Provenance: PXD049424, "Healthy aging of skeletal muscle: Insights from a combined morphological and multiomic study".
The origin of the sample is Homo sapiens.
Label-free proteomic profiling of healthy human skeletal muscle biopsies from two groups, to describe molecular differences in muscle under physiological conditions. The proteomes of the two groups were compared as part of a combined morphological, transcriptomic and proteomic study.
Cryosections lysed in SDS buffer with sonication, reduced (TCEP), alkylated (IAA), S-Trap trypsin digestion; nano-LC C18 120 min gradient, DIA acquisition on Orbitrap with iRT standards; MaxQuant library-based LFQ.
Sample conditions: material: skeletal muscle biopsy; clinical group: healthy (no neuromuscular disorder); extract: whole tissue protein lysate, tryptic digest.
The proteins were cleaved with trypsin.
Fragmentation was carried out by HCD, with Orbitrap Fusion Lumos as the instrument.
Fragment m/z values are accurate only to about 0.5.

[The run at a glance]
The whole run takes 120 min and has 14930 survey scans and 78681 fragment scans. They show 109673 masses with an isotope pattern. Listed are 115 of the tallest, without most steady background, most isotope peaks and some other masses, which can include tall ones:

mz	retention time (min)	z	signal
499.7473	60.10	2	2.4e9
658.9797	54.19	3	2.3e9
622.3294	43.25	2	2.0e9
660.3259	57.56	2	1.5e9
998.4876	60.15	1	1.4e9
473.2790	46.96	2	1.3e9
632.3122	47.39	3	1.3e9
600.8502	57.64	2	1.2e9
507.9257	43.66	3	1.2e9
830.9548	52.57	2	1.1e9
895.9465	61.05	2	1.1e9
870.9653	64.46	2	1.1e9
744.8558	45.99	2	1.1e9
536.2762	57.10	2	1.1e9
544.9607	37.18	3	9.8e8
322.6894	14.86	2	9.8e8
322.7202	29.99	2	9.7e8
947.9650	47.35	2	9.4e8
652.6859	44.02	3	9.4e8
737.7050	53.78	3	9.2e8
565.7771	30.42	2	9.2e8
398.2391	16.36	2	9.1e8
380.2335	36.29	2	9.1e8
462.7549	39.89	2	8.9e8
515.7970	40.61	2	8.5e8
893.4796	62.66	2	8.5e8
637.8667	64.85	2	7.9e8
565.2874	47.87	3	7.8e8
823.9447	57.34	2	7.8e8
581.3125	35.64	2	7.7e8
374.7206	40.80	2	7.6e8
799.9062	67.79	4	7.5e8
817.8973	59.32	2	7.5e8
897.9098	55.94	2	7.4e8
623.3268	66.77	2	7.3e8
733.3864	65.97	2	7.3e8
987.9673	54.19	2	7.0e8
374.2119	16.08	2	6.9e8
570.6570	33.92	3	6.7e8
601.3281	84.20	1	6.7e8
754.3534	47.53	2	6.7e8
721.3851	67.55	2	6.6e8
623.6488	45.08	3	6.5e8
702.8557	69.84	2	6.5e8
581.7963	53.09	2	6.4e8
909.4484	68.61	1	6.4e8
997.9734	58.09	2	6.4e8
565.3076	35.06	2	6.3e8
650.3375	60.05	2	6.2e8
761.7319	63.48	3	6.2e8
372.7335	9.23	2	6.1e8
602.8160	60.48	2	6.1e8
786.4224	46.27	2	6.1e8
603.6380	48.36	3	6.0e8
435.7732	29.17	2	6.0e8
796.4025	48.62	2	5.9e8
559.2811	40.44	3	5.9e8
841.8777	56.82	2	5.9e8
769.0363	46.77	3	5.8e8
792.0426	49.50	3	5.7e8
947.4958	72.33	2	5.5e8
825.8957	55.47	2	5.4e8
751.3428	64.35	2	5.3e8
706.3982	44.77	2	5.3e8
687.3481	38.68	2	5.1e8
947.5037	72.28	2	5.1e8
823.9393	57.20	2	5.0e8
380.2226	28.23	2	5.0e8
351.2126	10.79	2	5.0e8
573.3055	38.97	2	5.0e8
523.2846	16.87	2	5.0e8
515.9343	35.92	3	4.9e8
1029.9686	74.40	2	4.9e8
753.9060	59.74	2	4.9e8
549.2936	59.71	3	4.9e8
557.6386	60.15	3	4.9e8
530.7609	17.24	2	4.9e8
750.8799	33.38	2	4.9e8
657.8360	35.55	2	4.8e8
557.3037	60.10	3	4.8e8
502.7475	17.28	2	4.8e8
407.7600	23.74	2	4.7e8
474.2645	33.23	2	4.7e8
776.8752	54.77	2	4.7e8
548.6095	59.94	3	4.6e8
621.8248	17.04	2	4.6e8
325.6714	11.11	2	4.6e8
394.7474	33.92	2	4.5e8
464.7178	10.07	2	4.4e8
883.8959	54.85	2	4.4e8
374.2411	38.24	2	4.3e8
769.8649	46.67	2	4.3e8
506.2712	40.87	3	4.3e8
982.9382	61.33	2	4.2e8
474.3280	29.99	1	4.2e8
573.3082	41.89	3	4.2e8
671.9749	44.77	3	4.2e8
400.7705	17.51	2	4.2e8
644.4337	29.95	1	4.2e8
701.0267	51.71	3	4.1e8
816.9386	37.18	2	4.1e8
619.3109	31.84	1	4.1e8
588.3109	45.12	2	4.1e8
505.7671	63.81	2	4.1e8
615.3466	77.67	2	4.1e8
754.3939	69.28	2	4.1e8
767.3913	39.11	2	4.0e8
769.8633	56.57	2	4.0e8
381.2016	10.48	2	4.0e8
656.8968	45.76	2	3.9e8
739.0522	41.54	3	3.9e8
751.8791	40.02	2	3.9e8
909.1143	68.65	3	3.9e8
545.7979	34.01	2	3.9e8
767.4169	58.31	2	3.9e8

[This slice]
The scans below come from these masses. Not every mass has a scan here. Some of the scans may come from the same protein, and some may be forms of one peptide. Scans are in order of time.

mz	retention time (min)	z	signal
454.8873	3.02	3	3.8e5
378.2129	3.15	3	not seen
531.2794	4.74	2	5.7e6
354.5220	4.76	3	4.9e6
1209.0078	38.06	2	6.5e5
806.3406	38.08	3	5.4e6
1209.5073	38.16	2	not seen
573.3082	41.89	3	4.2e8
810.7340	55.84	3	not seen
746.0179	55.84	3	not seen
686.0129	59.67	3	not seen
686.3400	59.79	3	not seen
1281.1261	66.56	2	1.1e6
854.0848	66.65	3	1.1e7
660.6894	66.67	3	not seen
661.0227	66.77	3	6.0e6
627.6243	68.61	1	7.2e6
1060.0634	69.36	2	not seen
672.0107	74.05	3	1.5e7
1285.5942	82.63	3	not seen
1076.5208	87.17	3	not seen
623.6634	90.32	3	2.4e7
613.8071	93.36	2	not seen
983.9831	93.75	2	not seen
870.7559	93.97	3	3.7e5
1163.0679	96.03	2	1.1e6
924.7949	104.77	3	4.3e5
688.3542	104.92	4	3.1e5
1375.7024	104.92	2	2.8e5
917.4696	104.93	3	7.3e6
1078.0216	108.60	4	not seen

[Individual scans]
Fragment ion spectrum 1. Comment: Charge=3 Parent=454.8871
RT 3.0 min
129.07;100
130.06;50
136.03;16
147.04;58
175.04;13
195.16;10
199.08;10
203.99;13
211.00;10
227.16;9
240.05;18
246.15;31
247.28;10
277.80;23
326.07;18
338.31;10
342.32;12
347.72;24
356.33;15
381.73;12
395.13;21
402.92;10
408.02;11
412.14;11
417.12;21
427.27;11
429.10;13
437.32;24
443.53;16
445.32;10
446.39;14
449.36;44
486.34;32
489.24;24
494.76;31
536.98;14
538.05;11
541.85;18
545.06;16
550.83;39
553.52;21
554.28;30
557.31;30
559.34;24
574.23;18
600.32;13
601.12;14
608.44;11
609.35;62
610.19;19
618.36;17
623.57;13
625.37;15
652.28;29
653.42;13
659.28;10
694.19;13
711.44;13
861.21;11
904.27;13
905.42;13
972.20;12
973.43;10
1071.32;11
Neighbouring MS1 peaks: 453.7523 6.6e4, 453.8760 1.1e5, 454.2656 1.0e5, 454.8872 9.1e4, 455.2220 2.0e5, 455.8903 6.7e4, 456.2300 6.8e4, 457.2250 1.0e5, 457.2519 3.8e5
Candidates, best first:
- KQCVDHYNEVK (firm, 99%)
Labelled peaks: [(147.04, "y1"), (246.15, "y2"), (489.24, "y4"), (652.28, "y5"), (395.13, "y6(2+)"), (574.23, "b5"), (356.33, "b6(2+)"), (494.76, "b8(2+)"), (559.34, "b9(2+)"), (129.07, "y1-18 or b2(2+)"), (136.03, "Y immonium"), (653.42, "y5 M+1")]

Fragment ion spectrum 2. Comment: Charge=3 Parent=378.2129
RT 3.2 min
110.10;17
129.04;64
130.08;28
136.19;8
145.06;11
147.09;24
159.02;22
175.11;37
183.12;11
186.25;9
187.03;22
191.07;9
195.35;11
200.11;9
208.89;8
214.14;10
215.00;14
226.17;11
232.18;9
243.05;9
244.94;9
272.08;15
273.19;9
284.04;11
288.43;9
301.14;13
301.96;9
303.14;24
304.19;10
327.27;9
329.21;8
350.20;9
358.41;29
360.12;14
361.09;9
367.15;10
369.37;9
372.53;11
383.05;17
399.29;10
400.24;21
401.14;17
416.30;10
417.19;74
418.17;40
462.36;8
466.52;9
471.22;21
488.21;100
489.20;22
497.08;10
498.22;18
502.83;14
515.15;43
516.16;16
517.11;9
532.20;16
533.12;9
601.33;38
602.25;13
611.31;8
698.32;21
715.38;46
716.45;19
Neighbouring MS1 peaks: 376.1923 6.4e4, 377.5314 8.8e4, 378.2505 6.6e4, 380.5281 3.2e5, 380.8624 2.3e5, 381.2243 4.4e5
Candidates, best first:
- KCSVNLANKR (firm, 99%)
Labelled peaks: [(175.11, "y1"), (303.14, "y2"), (417.19, "y3"), (488.21, "y4"), (601.33, "y5"), (715.38, "y6"), (502.83, "y9(2+)"), (532.20, "b5"), (215.00, "b2-17"), (698.32, "b7-18 or y6-17"), (489.20, "y4 M+1"), (602.25, "y5 M+1"), (716.45, "y6 M+1")]

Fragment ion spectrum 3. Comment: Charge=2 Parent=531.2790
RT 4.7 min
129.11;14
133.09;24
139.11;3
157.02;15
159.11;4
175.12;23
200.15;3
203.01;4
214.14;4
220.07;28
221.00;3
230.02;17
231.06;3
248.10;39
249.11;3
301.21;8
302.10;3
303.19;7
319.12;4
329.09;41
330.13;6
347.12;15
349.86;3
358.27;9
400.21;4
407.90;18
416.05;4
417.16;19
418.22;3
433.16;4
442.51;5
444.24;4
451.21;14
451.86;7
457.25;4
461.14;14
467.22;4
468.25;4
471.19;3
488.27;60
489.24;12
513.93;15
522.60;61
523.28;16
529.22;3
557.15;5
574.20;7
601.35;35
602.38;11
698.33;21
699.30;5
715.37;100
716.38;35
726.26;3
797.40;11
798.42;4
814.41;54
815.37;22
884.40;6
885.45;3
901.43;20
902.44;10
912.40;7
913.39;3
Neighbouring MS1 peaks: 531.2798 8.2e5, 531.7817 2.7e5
Against scan 2, this peptide measures about 71.07 Da lighter. The peaks in common include that scan's y1, y2, y3, y4, y5 and y6. Moved by the same mass: scan 2's b5 to 461.14 (b4 here).
Candidates, best first:
- C[Carbamidomethyl]SVNLANKR (firm, 99%)
Labelled peaks: [(175.12, "y1"), (303.19, "y2"), (417.16, "y3"), (488.27, "y4"), (601.35, "y5"), (301.21, "y5(2+)"), (715.37, "y6"), (358.27, "y6(2+)"), (814.41, "y7"), (407.90, "y7(2+)"), (901.43, "y8"), (451.21, "y8(2+)"), (248.10, "b2"), (347.12, "b3"), (461.14, "b4"), (574.20, "b5"), (157.02, "y1-18"), (400.21, "y3-17"), (471.19, "y4-17"), (698.33, "y6-17"), (797.40, "y7-17"), (884.40, "y8-17"), (230.02, "b2-18"), (329.09, "b3-18"), (557.15, "b5-17"), (133.09, "a1"), (220.07, "a2"), (319.12, "a3"), (433.16, "a4"), (522.60, "p-18(2+)"), (418.22, "y3 M+1"), (489.24, "y4 M+1"), (602.38, "y5 M+1"), (699.30, "y6-17 M+1"), (716.38, "y6 M+1"), (798.42, "y7-17 M+1"), (815.37, "y7 M+1"), (885.45, "y8-17 M+1"), (902.44, "y8 M+1")]

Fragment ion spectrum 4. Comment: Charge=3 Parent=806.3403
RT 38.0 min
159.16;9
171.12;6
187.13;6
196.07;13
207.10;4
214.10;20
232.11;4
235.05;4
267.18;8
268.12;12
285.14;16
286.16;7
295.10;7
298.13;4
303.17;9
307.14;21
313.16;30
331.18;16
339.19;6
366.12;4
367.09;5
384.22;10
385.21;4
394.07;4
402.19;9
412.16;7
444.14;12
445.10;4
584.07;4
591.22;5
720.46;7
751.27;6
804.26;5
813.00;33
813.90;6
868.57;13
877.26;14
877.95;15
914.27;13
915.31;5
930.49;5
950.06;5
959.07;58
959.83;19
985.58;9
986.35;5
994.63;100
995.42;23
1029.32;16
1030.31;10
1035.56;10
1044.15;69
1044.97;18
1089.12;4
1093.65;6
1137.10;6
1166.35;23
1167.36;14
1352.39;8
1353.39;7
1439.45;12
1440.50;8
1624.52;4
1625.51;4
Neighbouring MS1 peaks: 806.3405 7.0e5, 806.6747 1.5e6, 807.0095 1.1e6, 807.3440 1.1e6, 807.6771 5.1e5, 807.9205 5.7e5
Candidates, best first:
- GSSVVAYEGQSWHDYC[Carbamidomethyl]FHC[Carbamidomethyl]K (firm, 99%)
Labelled peaks: [(307.14, "y2"), (444.14, "y3"), (591.22, "y4"), (751.27, "y5"), (914.27, "y6"), (1029.32, "y7"), (1166.35, "y8"), (1352.39, "y9"), (1439.45, "y10"), (720.46, "y10(2+)"), (1624.52, "y12"), (813.00, "y12(2+)"), (877.26, "y13(2+)"), (959.07, "y14(2+)"), (994.63, "y15(2+)"), (1044.15, "y16(2+)"), (1093.65, "y17(2+)"), (1137.10, "y18(2+)"), (232.11, "b3"), (331.18, "b4"), (214.10, "b3-18"), (313.16, "b4-18"), (412.16, "b5-18"), (303.17, "a4"), (402.19, "a5"), (159.16, "W immonium"), (445.10, "y3 M+1"), (915.31, "y6 M+1"), (1030.31, "y7 M+1"), (1167.36, "y8 M+1"), (1353.39, "y9 M+1"), (1440.50, "y10 M+1"), (1625.51, "y12 M+1")]

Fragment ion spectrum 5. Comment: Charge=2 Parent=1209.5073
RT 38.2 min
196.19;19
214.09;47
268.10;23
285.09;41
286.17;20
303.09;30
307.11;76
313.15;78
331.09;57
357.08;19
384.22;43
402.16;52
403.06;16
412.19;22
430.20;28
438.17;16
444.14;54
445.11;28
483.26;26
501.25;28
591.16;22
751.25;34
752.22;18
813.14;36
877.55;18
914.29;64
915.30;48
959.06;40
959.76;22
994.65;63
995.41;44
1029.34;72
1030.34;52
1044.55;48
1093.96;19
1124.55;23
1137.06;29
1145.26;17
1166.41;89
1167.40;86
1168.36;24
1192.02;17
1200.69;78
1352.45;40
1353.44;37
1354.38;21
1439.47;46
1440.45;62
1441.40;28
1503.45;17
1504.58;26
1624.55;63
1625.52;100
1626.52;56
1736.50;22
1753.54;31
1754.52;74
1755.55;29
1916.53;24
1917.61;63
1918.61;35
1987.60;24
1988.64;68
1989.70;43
Candidates, best first:
- GSSVVAYEGQSWHDYC[Carbamidomethyl]FHC[Carbamidomethyl]K with an M+1 precursor (tentative, 60%)
- GSSVVAYEGQ[Deamidated]SWHDYC[Carbamidomethyl]FHC[Carbamidomethyl]K (speculative, 25%)
Deamidation and a 13C precursor both add about 1 Da.
Labelled peaks (top candidate): [(307.11, "y2"), (444.14, "y3"), (591.16, "y4"), (751.25, "y5"), (914.29, "y6"), (1029.34, "y7"), (1166.41, "y8"), (1352.45, "y9"), (1439.47, "y10"), (1624.55, "y12"), (813.14, "y12(2+)"), (1753.54, "y13"), (877.55, "y13(2+)"), (1916.53, "y14"), (959.06, "y14(2+)"), (1987.60, "y15"), (994.65, "y15(2+)"), (1093.96, "y17(2+)"), (1137.06, "y18(2+)"), (331.09, "b4"), (430.20, "b5"), (501.25, "b6"), (1503.45, "b14"), (1736.50, "y13-17"), (214.09, "b3-18"), (313.15, "b4-18"), (412.19, "b5-18"), (483.26, "b6-18"), (303.09, "a4"), (402.16, "a5"), (752.22, "y5 M+1"), (915.30, "y6 M+1"), (1030.34, "y7 M+1"), (1353.44, "y9 M+1")]

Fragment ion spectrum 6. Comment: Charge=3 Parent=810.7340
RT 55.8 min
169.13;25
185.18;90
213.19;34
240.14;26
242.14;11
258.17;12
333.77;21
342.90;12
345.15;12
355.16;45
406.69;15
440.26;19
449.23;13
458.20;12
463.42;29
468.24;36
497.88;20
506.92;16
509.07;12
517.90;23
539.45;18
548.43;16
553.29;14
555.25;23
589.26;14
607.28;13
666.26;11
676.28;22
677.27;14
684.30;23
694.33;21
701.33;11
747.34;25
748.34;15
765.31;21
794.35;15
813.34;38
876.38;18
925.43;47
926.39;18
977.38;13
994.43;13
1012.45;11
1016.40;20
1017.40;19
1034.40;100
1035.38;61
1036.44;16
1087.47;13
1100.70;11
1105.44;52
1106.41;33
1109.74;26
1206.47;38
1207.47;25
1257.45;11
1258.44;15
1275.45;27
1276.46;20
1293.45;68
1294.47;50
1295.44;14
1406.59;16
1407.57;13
Candidates, best first: none found

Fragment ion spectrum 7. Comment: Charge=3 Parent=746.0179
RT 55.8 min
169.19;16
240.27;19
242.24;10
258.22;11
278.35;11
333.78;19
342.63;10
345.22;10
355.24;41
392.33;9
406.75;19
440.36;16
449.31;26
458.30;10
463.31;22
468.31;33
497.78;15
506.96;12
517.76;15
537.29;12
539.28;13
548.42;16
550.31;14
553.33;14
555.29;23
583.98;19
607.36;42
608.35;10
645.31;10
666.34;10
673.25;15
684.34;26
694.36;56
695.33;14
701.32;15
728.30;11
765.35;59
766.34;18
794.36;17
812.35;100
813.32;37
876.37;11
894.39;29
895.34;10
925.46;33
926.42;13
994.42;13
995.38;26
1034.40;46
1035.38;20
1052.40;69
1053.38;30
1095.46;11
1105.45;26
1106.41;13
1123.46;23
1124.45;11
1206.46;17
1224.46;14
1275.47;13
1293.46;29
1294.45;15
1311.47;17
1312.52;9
Candidates, best first:
- PAADLSEQISTAGTEASGTGNMK (firm, 99%)
Labelled peaks: [(392.33, "y3"), (449.31, "y4"), (550.31, "y5"), (607.36, "y6"), (694.36, "y7"), (765.35, "y8"), (894.39, "y9"), (995.38, "y10"), (1052.40, "y11"), (1123.46, "y12"), (1311.47, "y14"), (1034.40, "y21(2+)"), (169.19, "b2"), (240.27, "b3"), (355.24, "b4"), (468.31, "b5"), (555.29, "b6"), (684.34, "b7"), (812.35, "b8"), (925.46, "b9"), (517.76, "y11-18(2+)"), (537.29, "b6-18"), (666.34, "b7-18"), (794.36, "b8-18"), (994.42, "b10-18"), (548.42, "b11-18(2+)"), (583.98, "b12-18(2+)"), (278.35, "b6(2+) or y2"), (608.35, "y6 M+1"), (695.33, "y7 M+1"), (766.34, "y8 M+1"), (813.32, "b8 M+1"), (895.34, "y9 M+1"), (926.42, "b9 M+1"), (1053.38, "y11 M+1"), (1124.45, "y12 M+1"), (1312.52, "y14 M+1")]

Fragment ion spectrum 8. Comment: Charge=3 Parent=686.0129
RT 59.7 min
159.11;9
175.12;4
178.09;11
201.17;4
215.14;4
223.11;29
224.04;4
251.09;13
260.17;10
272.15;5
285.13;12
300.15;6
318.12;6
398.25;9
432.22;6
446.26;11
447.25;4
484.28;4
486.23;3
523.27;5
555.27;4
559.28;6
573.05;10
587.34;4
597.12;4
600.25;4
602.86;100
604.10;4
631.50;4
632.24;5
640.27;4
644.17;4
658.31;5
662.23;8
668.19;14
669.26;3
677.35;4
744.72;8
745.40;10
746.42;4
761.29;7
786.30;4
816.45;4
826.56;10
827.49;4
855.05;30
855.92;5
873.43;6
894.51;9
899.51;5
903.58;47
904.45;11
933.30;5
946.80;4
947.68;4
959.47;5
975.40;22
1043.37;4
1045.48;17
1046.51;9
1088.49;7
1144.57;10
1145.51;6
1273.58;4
Candidates, best first:
- YSPGYNTEVGDKWIWLK (firm, 99%)
Labelled peaks: [(260.17, "y2"), (446.26, "y3"), (559.28, "y4"), (745.40, "y5"), (873.43, "y6"), (1045.48, "y8"), (523.27, "y8(2+)"), (1144.57, "y9"), (573.05, "y9(2+)"), (1273.58, "y10"), (744.72, "y12(2+)"), (826.56, "y13(2+)"), (855.05, "y14(2+)"), (903.58, "y15(2+)"), (602.86, "y15(3+)"), (251.09, "b2"), (894.51, "y15-18(2+)"), (223.11, "a2"), (159.11, "W immonium"), (447.25, "y3 M+1"), (746.42, "y5 M+1"), (1046.51, "y8 M+1"), (1145.51, "y9 M+1")]

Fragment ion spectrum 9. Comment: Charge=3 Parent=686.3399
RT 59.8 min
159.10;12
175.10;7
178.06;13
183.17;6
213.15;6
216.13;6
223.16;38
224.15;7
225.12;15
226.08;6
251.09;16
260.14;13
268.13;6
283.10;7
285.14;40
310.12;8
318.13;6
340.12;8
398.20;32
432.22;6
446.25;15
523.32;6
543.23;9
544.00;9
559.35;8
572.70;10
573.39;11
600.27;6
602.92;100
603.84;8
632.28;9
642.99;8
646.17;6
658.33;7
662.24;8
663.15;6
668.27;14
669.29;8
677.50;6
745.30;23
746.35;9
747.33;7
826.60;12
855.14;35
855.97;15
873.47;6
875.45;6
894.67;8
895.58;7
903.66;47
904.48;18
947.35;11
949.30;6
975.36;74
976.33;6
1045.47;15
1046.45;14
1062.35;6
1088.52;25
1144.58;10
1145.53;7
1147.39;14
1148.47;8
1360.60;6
Relative to scan 8, this peptide measures about 0.98 Da heavier. Shared peaks include that scan's y6, y8, y8(2+), y9, y9(2+), y14(2+), y15(2+) and y15(3+).
Candidates, best first:
- YSPGYN[Deamidated]TEVGDKWIWLK (fair, 75%)
- YSPGYNTEVGDKWIWLK with an M+1 precursor (speculative, 10%)
Deamidation and a 13C precursor both add about 1 Da.
Labelled peaks (top candidate): [(260.14, "y2"), (446.25, "y3"), (559.35, "y4"), (873.47, "y6"), (1045.47, "y8"), (523.32, "y8(2+)"), (1144.58, "y9"), (572.70, "y9(2+)"), (855.14, "y14(2+)"), (903.66, "y15(2+)"), (602.92, "y15(3+)"), (632.28, "y16(3+)"), (251.09, "b2"), (223.16, "a2"), (745.30, "y5 or y12(2+)"), (159.10, "W immonium"), (1145.53, "y9 M+1")]

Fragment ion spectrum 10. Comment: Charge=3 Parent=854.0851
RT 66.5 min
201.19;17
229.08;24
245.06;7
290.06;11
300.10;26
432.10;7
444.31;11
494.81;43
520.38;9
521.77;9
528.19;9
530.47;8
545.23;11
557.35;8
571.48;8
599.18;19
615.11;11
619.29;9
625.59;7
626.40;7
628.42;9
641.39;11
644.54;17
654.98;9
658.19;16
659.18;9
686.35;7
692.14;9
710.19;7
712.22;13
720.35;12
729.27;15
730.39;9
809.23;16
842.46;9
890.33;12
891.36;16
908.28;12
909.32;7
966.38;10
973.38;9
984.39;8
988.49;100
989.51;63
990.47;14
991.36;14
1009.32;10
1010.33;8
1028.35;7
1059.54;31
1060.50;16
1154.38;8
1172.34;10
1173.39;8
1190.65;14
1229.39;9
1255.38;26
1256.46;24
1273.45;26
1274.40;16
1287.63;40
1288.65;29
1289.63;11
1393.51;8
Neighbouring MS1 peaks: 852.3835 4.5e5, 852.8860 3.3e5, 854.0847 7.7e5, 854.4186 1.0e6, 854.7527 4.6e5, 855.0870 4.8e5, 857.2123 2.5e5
Candidates, best first:
- EC[Carbamidomethyl]PEGHVVTYTPMAPGNYLIAIK (good, 90%)
Labelled peaks: [(444.31, "y4"), (557.35, "y5"), (720.35, "y6"), (891.36, "y8"), (988.49, "y9"), (494.81, "y9(2+)"), (1059.54, "y10"), (530.47, "y10(2+)"), (1190.65, "y11"), (1287.63, "y12"), (644.54, "y12(2+)"), (290.06, "b2"), (710.19, "b6"), (809.23, "b7"), (908.28, "b8"), (1009.32, "b9"), (1172.34, "b10"), (1273.45, "b11"), (692.14, "b6-18"), (890.33, "b8-18"), (991.36, "b9-18"), (1154.38, "b10-18"), (628.42, "b11-18(2+)"), (909.32, "b8 M+1"), (989.51, "y9 M+1"), (1010.33, "b9 M+1"), (1060.50, "y10 M+1"), (1173.39, "b10 M+1"), (1274.40, "b11 M+1"), (1288.65, "y12 M+1")]

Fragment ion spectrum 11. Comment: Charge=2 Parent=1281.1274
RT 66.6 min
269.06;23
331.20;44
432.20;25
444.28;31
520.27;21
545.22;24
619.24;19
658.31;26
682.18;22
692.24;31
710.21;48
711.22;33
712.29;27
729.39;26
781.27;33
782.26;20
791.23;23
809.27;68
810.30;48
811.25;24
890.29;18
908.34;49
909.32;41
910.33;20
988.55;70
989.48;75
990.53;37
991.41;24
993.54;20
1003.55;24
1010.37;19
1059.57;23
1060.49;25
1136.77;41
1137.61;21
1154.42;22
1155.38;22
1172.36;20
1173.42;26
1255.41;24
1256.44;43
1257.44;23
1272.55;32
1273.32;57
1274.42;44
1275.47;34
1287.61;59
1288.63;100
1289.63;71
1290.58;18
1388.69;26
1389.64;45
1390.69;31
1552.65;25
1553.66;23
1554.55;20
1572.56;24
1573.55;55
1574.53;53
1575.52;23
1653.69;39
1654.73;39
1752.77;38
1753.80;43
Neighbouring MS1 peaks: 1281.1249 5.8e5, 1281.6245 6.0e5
Compared with scan 10, this peptide measures about 1.01 Da heavier. Shared peaks include that scan's b6, b7, b8, b10 and y4.
Candidates, best first:
- EC[Carbamidomethyl]PEGHVVTYTPMAPGN[Deamidated]YLIAIK (fair, 80%)
Labelled peaks: [(331.20, "y3"), (444.28, "y4"), (989.48, "y9"), (1060.49, "y10"), (1288.63, "y12"), (1389.64, "y13"), (1552.65, "y14"), (1653.69, "y15"), (1752.77, "y16"), (1136.77, "y21(2+)"), (710.21, "b6"), (809.27, "b7"), (908.34, "b8"), (1172.36, "b10"), (1572.56, "b14"), (1059.57, "b19(2+)"), (692.24, "b6-18"), (791.23, "b7-18"), (890.29, "b8-18"), (1154.42, "b10-18"), (1155.38, "b10-17"), (1255.41, "b11-18"), (545.22, "a5"), (682.18, "a6"), (781.27, "a7"), (990.53, "y9 M+1"), (1289.63, "y12 M+1"), (1390.69, "y13 M+1"), (1553.66, "y14 M+1"), (1654.73, "y15 M+1"), (1753.80, "y16 M+1")]

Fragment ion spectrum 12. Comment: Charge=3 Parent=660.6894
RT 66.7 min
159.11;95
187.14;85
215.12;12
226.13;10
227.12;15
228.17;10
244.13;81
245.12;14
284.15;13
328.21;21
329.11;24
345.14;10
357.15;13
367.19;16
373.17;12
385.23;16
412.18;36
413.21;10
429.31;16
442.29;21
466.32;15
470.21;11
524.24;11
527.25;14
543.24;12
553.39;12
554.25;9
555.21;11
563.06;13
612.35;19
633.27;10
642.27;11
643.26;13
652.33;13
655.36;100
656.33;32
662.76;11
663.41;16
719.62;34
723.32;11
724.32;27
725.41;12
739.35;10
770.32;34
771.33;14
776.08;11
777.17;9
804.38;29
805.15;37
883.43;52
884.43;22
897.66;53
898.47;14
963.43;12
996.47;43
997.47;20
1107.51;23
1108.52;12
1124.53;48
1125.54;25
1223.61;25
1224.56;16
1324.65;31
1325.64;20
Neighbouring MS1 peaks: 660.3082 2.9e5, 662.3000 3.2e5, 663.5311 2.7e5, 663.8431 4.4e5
Candidates, best first:
- DAGEGLLTVQILDPEGKPK (good, 90%)
Labelled peaks: [(244.13, "y2"), (429.31, "y4"), (215.12, "y4(2+)"), (655.36, "y6"), (328.21, "y6(2+)"), (770.32, "y7"), (883.43, "y8"), (996.47, "y9"), (1124.53, "y10"), (563.06, "y10(2+)"), (1223.61, "y11"), (612.35, "y11(2+)"), (1324.65, "y12"), (662.76, "y12(2+)"), (719.62, "y13(2+)"), (776.08, "y14(2+)"), (804.38, "y15(2+)"), (897.66, "y17(2+)"), (373.17, "b4"), (543.24, "b6"), (805.15, "b16(2+)"), (226.13, "y2-18"), (227.12, "y2-17"), (1107.51, "y10-17"), (739.35, "b8-18"), (159.11, "a2"), (412.18, "y4-17 or b5-18"), (442.29, "y8(2+) or y12(3+)"), (771.33, "y7 M+1"), (884.43, "y8 M+1"), (997.47, "y9 M+1"), (1108.52, "y10-17 M+1"), (1125.54, "y10 M+1"), (1224.56, "y11 M+1")]

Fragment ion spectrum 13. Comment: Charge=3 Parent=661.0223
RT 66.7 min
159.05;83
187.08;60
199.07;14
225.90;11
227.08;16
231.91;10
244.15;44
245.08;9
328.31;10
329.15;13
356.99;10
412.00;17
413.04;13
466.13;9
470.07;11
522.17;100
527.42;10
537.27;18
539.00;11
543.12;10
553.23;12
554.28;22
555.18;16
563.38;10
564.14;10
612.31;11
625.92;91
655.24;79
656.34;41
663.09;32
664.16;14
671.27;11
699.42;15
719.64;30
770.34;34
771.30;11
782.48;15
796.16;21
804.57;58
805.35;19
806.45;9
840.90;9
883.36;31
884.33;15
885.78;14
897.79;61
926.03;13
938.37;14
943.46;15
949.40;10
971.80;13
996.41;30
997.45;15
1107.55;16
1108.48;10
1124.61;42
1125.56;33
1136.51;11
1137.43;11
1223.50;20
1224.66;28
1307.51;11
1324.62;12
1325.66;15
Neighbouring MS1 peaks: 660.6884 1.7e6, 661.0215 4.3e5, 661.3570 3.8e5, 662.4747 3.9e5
Candidates, best first:
- DAGEGLLTVQ[Deamidated]ILDPEGKPK (tentative, 45%)
- DAGEGLLTVQILDPEGKPK with an M+1 precursor (speculative, 30%)
Deamidation and a 13C precursor both add about 1 Da.
Labelled peaks (top candidate): [(244.15, "y2"), (328.31, "y6(2+)"), (770.34, "y7"), (883.36, "y8"), (996.41, "y9"), (563.38, "y10(2+)"), (1224.66, "y11"), (1325.66, "y12"), (719.64, "y13(2+)"), (537.27, "y15(3+)"), (897.79, "y17(2+)"), (187.08, "b2"), (543.12, "b6"), (1107.55, "y10-18"), (554.28, "y10-18(2+)"), (159.05, "a2"), (227.08, "y2-17 or b3-17"), (771.30, "y7 M+1"), (884.33, "y8 M+1"), (997.45, "y9 M+1"), (1108.48, "y10-18 M+1")]

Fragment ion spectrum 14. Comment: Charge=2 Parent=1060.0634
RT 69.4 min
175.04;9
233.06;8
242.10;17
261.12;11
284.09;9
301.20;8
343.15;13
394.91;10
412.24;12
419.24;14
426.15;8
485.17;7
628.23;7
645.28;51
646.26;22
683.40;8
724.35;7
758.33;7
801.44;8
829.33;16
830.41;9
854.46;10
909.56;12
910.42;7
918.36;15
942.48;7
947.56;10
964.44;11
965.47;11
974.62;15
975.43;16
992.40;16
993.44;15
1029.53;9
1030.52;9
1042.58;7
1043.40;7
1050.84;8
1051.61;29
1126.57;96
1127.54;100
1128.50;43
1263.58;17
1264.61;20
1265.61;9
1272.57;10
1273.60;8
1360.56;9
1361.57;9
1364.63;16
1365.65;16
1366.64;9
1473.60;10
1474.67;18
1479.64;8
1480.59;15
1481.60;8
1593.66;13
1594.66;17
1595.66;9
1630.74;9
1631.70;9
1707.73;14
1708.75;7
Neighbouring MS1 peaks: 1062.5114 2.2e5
Candidates, best first:
- VAIQLN[Deamidated]DTHPSLAIPELMR (tentative, 55%)
Labelled peaks: [(175.04, "y1"), (419.24, "y3"), (645.28, "y5"), (758.33, "y6"), (829.33, "y7"), (942.48, "y8"), (1029.53, "y9"), (1126.57, "y10"), (1263.58, "y11"), (1364.63, "y12"), (1479.64, "y13"), (1594.66, "y14"), (1707.73, "y15"), (854.46, "y15(2+)"), (918.36, "y16(2+)"), (284.09, "b3"), (412.24, "b4"), (993.44, "b9"), (1361.57, "b13"), (1474.67, "b14"), (628.23, "y5-17"), (909.56, "y16-18(2+)"), (975.43, "b9-18"), (1272.57, "b12-18"), (1050.84, "p-18(2+)"), (646.26, "y5 M+1"), (830.41, "y7 M+1"), (1273.60, "b12-18 M+1"), (1365.65, "y12 M+1"), (1595.66, "y14 M+1"), (1708.75, "y15 M+1")]

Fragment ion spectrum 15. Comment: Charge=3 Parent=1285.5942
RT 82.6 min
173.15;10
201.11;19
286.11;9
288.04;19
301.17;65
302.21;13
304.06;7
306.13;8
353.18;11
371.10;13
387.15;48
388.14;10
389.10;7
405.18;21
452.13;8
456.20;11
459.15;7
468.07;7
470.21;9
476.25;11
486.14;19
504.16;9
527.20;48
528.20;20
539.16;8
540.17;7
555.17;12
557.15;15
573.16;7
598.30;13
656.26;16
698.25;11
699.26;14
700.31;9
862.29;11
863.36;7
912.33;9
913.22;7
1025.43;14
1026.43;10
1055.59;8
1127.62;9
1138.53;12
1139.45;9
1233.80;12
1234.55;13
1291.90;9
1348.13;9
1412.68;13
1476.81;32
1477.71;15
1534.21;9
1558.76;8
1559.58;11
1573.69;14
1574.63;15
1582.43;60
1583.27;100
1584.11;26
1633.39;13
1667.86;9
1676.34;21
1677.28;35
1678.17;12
Candidates, best first:
- VTCTVSTPDGAELDVDVVENHDGTFDIYYTAPEPGK (good, 90%)
Labelled peaks: [(301.17, "y3"), (527.20, "y5"), (598.30, "y6"), (699.26, "y7"), (862.29, "y8"), (1025.43, "y9"), (1138.53, "y10"), (1558.76, "y14"), (1233.80, "y22(2+)"), (1348.13, "y24(2+)"), (1582.43, "y29(2+)"), (1676.34, "y31(2+)"), (201.11, "b2"), (304.06, "b3"), (405.18, "b4"), (504.16, "b5"), (286.11, "b3-18"), (387.15, "b4-18"), (486.14, "b5-18"), (573.16, "b6-18"), (173.15, "a2"), (476.25, "a5"), (1573.69, "y29-17(2+) or y29-18(2+)"), (388.14, "b4-18 M+1"), (528.20, "y5 M+1"), (863.36, "y8 M+1"), (1026.43, "y9 M+1"), (1139.45, "y10 M+1")]

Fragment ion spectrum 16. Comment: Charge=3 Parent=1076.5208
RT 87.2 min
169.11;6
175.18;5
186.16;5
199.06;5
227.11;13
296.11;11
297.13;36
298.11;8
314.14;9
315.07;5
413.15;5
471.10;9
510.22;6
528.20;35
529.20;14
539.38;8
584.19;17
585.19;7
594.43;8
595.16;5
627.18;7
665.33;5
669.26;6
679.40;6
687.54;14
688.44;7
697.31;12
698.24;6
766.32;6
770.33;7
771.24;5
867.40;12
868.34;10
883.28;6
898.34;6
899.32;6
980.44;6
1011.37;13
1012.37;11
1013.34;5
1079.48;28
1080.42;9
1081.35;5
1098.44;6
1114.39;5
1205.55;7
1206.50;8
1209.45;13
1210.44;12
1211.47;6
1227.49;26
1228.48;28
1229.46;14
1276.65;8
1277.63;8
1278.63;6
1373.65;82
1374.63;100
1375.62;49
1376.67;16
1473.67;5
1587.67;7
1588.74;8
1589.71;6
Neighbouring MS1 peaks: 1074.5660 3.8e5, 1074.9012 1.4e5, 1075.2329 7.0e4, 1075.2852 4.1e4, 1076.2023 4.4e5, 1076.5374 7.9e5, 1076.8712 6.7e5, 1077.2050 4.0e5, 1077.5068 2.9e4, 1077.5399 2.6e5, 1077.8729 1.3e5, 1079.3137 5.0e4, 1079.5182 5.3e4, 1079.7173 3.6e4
Candidates, best first:
- IPEDEIWQSEPESVDVPAQ[Deamidated]PITTTFLER (tentative, 55%)
- IPEDEIWQSEPESVDVPAQPITTTFLER with an M+1 precursor (speculative, 25%)
Labelled peaks (top candidate): [(175.18, "y1"), (665.33, "y5"), (766.32, "y6"), (867.40, "y7"), (980.44, "y8"), (539.38, "y9(2+)"), (1206.50, "y10"), (1277.63, "y11"), (1374.63, "y12"), (1473.67, "y13"), (1588.74, "y14"), (584.19, "b5"), (697.31, "b6"), (883.28, "b7"), (1098.44, "b9"), (1227.49, "b10"), (1209.45, "b10-18"), (669.26, "a6"), (1011.37, "b8 or b18(2+)"), (585.19, "b5 M+1"), (698.24, "b6 M+1"), (1278.63, "y11 M+1"), (1375.62, "y12 M+1"), (1589.71, "y14 M+1")]

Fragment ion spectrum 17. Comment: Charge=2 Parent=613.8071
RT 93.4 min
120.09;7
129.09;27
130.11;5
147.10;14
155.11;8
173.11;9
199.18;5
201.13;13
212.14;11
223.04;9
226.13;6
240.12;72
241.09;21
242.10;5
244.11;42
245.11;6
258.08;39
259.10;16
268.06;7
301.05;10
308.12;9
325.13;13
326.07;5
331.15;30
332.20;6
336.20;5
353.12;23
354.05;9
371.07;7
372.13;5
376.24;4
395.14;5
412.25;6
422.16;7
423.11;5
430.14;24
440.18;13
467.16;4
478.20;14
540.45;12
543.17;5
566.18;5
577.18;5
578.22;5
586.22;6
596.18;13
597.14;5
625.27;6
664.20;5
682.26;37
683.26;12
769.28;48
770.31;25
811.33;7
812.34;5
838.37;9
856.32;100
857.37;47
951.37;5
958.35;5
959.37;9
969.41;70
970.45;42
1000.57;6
Candidates, best first:
- EQLSSGFFSPK (firm, 99%)
Labelled peaks: [(147.10, "y1"), (244.11, "y2"), (331.15, "y3"), (478.20, "y4"), (625.27, "y5"), (682.26, "y6"), (769.28, "y7"), (856.32, "y8"), (969.41, "y9"), (258.08, "b2"), (371.07, "b3"), (129.09, "y1-18"), (226.13, "y2-18"), (664.20, "y6-18"), (838.37, "y8-18"), (951.37, "y9-18"), (540.45, "y10-18(2+)"), (240.12, "b2-18"), (353.12, "b3-18"), (440.18, "b4-18"), (430.14, "a4"), (120.09, "F immonium"), (683.26, "y6 M+1"), (770.31, "y7 M+1"), (857.37, "y8 M+1"), (970.45, "y9 M+1")]

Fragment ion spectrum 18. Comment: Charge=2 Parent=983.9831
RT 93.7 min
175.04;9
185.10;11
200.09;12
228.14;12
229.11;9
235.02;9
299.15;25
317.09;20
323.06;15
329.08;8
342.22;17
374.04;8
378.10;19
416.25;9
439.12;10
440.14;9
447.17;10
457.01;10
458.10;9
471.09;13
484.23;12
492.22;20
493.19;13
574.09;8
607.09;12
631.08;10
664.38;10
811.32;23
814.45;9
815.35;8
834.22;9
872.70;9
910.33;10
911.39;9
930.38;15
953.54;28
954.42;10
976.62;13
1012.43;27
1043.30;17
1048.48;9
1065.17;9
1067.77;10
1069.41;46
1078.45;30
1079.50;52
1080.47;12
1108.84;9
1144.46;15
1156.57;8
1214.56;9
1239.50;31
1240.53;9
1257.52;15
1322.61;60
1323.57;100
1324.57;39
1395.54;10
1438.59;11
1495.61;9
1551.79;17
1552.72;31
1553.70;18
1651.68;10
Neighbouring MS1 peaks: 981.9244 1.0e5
Candidates, best first:
- STQVGGDPFPAVFGDFLGR (firm, 99%)
Labelled peaks: [(175.04, "y1"), (492.22, "y4"), (664.38, "y6"), (811.32, "y7"), (910.33, "y8"), (1078.45, "y10"), (1322.61, "y12"), (1551.79, "y15"), (317.09, "b3"), (416.25, "b4"), (1156.57, "b12"), (299.15, "b3-18")]

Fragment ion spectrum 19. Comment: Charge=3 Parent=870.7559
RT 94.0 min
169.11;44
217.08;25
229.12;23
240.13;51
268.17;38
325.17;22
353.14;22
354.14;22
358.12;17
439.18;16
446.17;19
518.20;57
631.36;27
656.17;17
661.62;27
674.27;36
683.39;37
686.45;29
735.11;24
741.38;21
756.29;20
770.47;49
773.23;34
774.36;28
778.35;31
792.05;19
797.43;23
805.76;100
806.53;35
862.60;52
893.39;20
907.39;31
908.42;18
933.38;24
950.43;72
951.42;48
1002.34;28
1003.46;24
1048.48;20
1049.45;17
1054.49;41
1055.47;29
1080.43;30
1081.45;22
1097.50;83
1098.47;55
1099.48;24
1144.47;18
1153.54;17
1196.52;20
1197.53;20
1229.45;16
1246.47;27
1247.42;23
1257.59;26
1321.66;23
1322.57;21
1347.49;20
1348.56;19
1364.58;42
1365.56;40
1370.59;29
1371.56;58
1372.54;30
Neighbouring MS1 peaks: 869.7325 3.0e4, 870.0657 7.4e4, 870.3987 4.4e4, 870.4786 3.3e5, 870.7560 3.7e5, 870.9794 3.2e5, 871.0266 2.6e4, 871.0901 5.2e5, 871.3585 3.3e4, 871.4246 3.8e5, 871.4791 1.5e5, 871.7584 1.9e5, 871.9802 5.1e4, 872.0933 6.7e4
Candidates, best first:
- VEESTQVGGDPFPAVFGDFLGR[Deamidated]ER (good, 85%)
Labelled peaks: [(518.20, "y4"), (631.36, "y5"), (778.35, "y6"), (893.39, "y7"), (950.43, "y8"), (1097.50, "y9"), (1196.52, "y10"), (1364.58, "y12"), (862.60, "y15(2+)"), (229.12, "b2"), (358.12, "b3"), (674.27, "b6"), (773.23, "b7"), (1002.34, "b10"), (1246.47, "b12"), (933.38, "y8-17"), (1080.43, "y9-17"), (656.17, "b6-18"), (1229.45, "b12-17"), (756.29, "y13(2+) or b7-17"), (951.42, "y8 M+1"), (1098.47, "y9 M+1"), (1247.42, "b12 M+1"), (1365.56, "y12 M+1")]

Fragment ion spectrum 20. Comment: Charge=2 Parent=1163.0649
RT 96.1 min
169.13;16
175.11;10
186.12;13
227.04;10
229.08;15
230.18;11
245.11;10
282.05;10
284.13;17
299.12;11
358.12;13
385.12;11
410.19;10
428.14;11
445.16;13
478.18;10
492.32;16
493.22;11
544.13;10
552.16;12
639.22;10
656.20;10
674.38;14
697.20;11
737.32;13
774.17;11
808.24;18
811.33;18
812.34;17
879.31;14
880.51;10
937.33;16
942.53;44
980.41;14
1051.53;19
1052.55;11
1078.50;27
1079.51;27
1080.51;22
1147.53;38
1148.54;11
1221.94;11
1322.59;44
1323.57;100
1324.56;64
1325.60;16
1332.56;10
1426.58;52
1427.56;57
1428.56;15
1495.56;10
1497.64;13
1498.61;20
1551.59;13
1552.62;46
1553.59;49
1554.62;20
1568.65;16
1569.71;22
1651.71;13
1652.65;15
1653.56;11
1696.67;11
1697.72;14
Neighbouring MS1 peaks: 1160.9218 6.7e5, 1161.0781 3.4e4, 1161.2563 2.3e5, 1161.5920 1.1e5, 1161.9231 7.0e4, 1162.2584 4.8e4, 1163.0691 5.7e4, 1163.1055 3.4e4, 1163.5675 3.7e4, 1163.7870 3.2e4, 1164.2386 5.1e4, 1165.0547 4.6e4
Candidates, best first:
- VEESTQVGGDPFPAVFGDFLGR with an M+1 precursor (speculative, 35%)
Labelled peaks: [(175.11, "y1"), (492.32, "y4"), (811.33, "y7"), (1078.50, "y10"), (1322.59, "y12"), (1551.59, "y15"), (229.08, "b2"), (358.12, "b3"), (445.16, "b4"), (674.38, "b6"), (656.20, "b6-18"), (1495.56, "b15-18")]

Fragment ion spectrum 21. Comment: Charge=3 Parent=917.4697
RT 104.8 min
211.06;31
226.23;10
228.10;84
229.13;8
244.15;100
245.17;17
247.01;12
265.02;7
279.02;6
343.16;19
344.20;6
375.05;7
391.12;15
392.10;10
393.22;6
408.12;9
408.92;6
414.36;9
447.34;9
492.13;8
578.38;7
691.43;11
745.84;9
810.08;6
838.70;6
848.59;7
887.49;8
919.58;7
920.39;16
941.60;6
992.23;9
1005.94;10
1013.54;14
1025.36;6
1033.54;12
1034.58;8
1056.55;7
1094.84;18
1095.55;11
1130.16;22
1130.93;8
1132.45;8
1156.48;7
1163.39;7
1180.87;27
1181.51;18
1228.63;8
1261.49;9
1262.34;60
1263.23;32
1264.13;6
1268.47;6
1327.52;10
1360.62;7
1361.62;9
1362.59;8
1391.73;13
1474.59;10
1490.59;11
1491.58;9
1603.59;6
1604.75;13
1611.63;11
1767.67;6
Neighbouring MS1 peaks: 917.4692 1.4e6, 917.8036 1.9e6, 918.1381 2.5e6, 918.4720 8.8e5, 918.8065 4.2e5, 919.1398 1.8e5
Candidates, best first:
- VQYTAYEEGVHLVEVLYDEVAVPK (firm, 99%)
Labelled peaks: [(244.15, "y2"), (343.16, "y3"), (414.36, "y4"), (920.39, "y8"), (1033.54, "y9"), (1132.45, "y10"), (1261.49, "y11"), (1360.62, "y12"), (1094.84, "y19(2+)"), (1130.16, "y20(2+)"), (1180.87, "y21(2+)"), (1262.34, "y22(2+)"), (228.10, "b2"), (391.12, "b3"), (492.13, "b4"), (745.84, "b13(2+)"), (810.08, "b14(2+)"), (211.06, "b2-17"), (1034.58, "y9 M+1")]

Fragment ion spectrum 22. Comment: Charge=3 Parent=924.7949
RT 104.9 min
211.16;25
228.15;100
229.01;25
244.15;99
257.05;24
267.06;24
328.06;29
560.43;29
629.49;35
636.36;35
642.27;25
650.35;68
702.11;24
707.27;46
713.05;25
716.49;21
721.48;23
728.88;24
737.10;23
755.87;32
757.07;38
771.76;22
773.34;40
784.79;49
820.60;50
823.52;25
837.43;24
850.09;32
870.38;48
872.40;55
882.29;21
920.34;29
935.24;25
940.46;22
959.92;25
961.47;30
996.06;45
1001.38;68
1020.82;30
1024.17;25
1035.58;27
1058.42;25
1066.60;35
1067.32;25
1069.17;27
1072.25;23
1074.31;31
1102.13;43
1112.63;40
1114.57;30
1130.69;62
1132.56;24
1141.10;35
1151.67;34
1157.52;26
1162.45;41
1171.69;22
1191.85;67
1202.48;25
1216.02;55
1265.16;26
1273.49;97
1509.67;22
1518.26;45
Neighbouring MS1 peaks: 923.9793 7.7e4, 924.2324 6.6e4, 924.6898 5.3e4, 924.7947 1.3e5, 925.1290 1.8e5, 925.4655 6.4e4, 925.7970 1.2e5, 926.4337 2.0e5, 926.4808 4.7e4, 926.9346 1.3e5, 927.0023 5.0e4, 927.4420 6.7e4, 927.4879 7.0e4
Relative to scan 21, the neutral mass is about 21.98 Da heavier. Recurring here: that scan's b2, y2, y8 and y10. Shifted by that mass, divided by the ion's charge: scan 21's y20(2+) to 1141.10, y21(2+) to 1191.85, y22(2+) to 1273.49.
Candidates, best first:
- VQYTAYEEGVHLVEVLYDEVAVPK plus a sodium ion in place of a proton (+21.982 Da), site not determined (good, 90%)
Labelled peaks: [(244.15, "y2"), (257.05, "y5(2+)"), (642.27, "y6"), (920.34, "y8"), (1132.56, "y10"), (959.92, "y17(2+)"), (1024.17, "y18(2+)"), (1141.10, "y20(2+)"), (1191.85, "y21(2+)"), (1273.49, "y22(2+)"), (228.15, "b2"), (1162.45, "b10"), (650.35, "b11(2+)"), (707.27, "b12(2+)"), (870.38, "b15(2+)"), (1130.69, "b19(2+)"), (1216.02, "b21(2+)"), (1265.16, "b22(2+)"), (1114.57, "y10-18"), (211.16, "b2-17"), (837.43, "b7-18")]

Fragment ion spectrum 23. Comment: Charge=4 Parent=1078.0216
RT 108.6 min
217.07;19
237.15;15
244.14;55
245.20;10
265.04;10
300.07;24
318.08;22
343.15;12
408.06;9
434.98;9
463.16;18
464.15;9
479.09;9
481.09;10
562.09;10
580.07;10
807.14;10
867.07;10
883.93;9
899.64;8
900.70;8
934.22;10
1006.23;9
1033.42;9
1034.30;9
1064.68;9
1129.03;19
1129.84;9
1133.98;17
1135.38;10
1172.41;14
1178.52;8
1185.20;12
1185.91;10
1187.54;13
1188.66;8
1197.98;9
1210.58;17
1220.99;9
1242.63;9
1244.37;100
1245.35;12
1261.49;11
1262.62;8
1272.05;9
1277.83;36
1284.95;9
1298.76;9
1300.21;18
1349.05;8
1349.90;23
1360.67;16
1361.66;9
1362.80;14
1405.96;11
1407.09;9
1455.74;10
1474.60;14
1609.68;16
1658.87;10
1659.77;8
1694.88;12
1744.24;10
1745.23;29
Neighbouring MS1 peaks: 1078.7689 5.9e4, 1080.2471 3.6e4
Compared with scan 21, this peptide measures about 1558.67 Da heavier. Recurring here: scan 21's y2, y3, y9, y11 and y12.
Candidates, best first:
- TDTYVTDNGDGTYRVQYTAYEEGVHLVEVLYDEVAVPK (firm, 99%)
Labelled peaks: [(244.14, "y2"), (343.15, "y3"), (1033.42, "y9"), (1261.49, "y11"), (1360.67, "y12"), (883.93, "y16(2+)"), (1244.37, "y33(3+)"), (217.07, "b2"), (318.08, "b3"), (481.09, "b4"), (580.07, "b5"), (1272.05, "b22(2+)"), (1455.74, "y13-18"), (300.07, "b3-18"), (463.16, "b4-18"), (1133.98, "b20-18(2+) or y30(3+)"), (1361.66, "y12 M+1")]

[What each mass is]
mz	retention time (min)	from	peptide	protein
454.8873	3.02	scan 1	KQCVDHYNEVK	NDUFA10
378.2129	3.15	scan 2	KCSVNLANKR	FHL1 (or a close relative)
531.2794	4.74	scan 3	C[Carbamidomethyl]SVNLANKR	FHL1 (or a close relative)
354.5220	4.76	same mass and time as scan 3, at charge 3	C[Carbamidomethyl]SVNLANKR	FHL1 (or a close relative)
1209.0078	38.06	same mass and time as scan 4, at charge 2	GSSVVAYEGQSWHDYC[Carbamidomethyl]FHC[Carbamidomethyl]K	FHL1 (or a close relative)
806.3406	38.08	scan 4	GSSVVAYEGQSWHDYC[Carbamidomethyl]FHC[Carbamidomethyl]K	FHL1 (or a close relative)
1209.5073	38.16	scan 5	GSSVVAYEGQSWHDYC[Carbamidomethyl]FHC[Carbamidomethyl]K with an M+1 precursor (uncertain)	FHL1 (or a close relative)
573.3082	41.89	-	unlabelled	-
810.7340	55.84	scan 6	unlabelled	-
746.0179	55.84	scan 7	PAADLSEQISTAGTEASGTGNMK	PYGM
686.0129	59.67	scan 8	YSPGYNTEVGDKWIWLK	NDUFA10
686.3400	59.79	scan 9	YSPGYN[Deamidated]TEVGDKWIWLK (uncertain)	NDUFA10
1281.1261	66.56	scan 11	EC[Carbamidomethyl]PEGHVVTYTPMAPGN[Deamidated]YLIAIK (uncertain)	FLNC, if the peptide is right
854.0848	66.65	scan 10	EC[Carbamidomethyl]PEGHVVTYTPMAPGNYLIAIK	FLNC
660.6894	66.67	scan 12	DAGEGLLTVQILDPEGKPK	FLNC
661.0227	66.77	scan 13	DAGEGLLTVQ[Deamidated]ILDPEGKPK (only a guess)	FLNC, if the peptide is right
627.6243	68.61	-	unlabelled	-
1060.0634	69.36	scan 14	VAIQLN[Deamidated]DTHPSLAIPELMR (uncertain)	PYGM, if the peptide is right
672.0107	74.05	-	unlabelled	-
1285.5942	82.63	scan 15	VTCTVSTPDGAELDVDVVENHDGTFDIYYTAPEPGK	FLNC
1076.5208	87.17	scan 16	IPEDEIWQSEPESVDVPAQ[Deamidated]PITTTFLER (modification uncertain)	MAOB
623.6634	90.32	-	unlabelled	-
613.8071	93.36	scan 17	EQLSSGFFSPK	PYGM
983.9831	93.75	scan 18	STQVGGDPFPAVFGDFLGR	FLNC
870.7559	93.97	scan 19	VEESTQVGGDPFPAVFGDFLGR[Deamidated]ER	FLNC
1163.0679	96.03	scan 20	VEESTQVGGDPFPAVFGDFLGR with an M+1 precursor (only a guess)	FLNC, if the peptide is right
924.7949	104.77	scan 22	VQYTAYEEGVHLVEVLYDEVAVPK plus a sodium ion in place of a proton (+21.982 Da), site not determined	FLNC
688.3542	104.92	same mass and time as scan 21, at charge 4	VQYTAYEEGVHLVEVLYDEVAVPK	FLNC
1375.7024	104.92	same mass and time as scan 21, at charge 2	VQYTAYEEGVHLVEVLYDEVAVPK	FLNC
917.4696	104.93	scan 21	VQYTAYEEGVHLVEVLYDEVAVPK	FLNC
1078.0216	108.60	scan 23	TDTYVTDNGDGTYRVQYTAYEEGVHLVEVLYDEVAVPK	FLNC

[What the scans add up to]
- Scans 1, 8 and 9: 2 peptides of NADH dehydrogenase [ubiquinone] 1 alpha subcomplex subunit 10, mitochondrial (NDUFA10, O95299). These scans cover residues 181-191 and 339-355 of its 355 residues.
- Scans 2, 3, 4 and 5: 3 peptides of Isoform 1 of Four and a half LIM domains protein 1 (FHL1, Q13642-1). These scans cover residues 234-263 of its 280 residues. Each could also come from a close relative.
- Scans 7 and 17: 2 peptides of Glycogen phosphorylase, muscle form (PYGM, P11217). These scans cover residues 659-681 and 744-754 of its 842 residues. Scan 14 may belong here too.
- Scans 10, 12, 15, 18, 19, 21, 22 and 23: 7 peptides of Filamin-C (FLNC, Q14315). These scans cover residues 1300-1337, 1568-1586, 1678-1713, 2207-2230 and 2554-2576 of its 2725 residues. Scans 11, 13 and 20 may belong here too.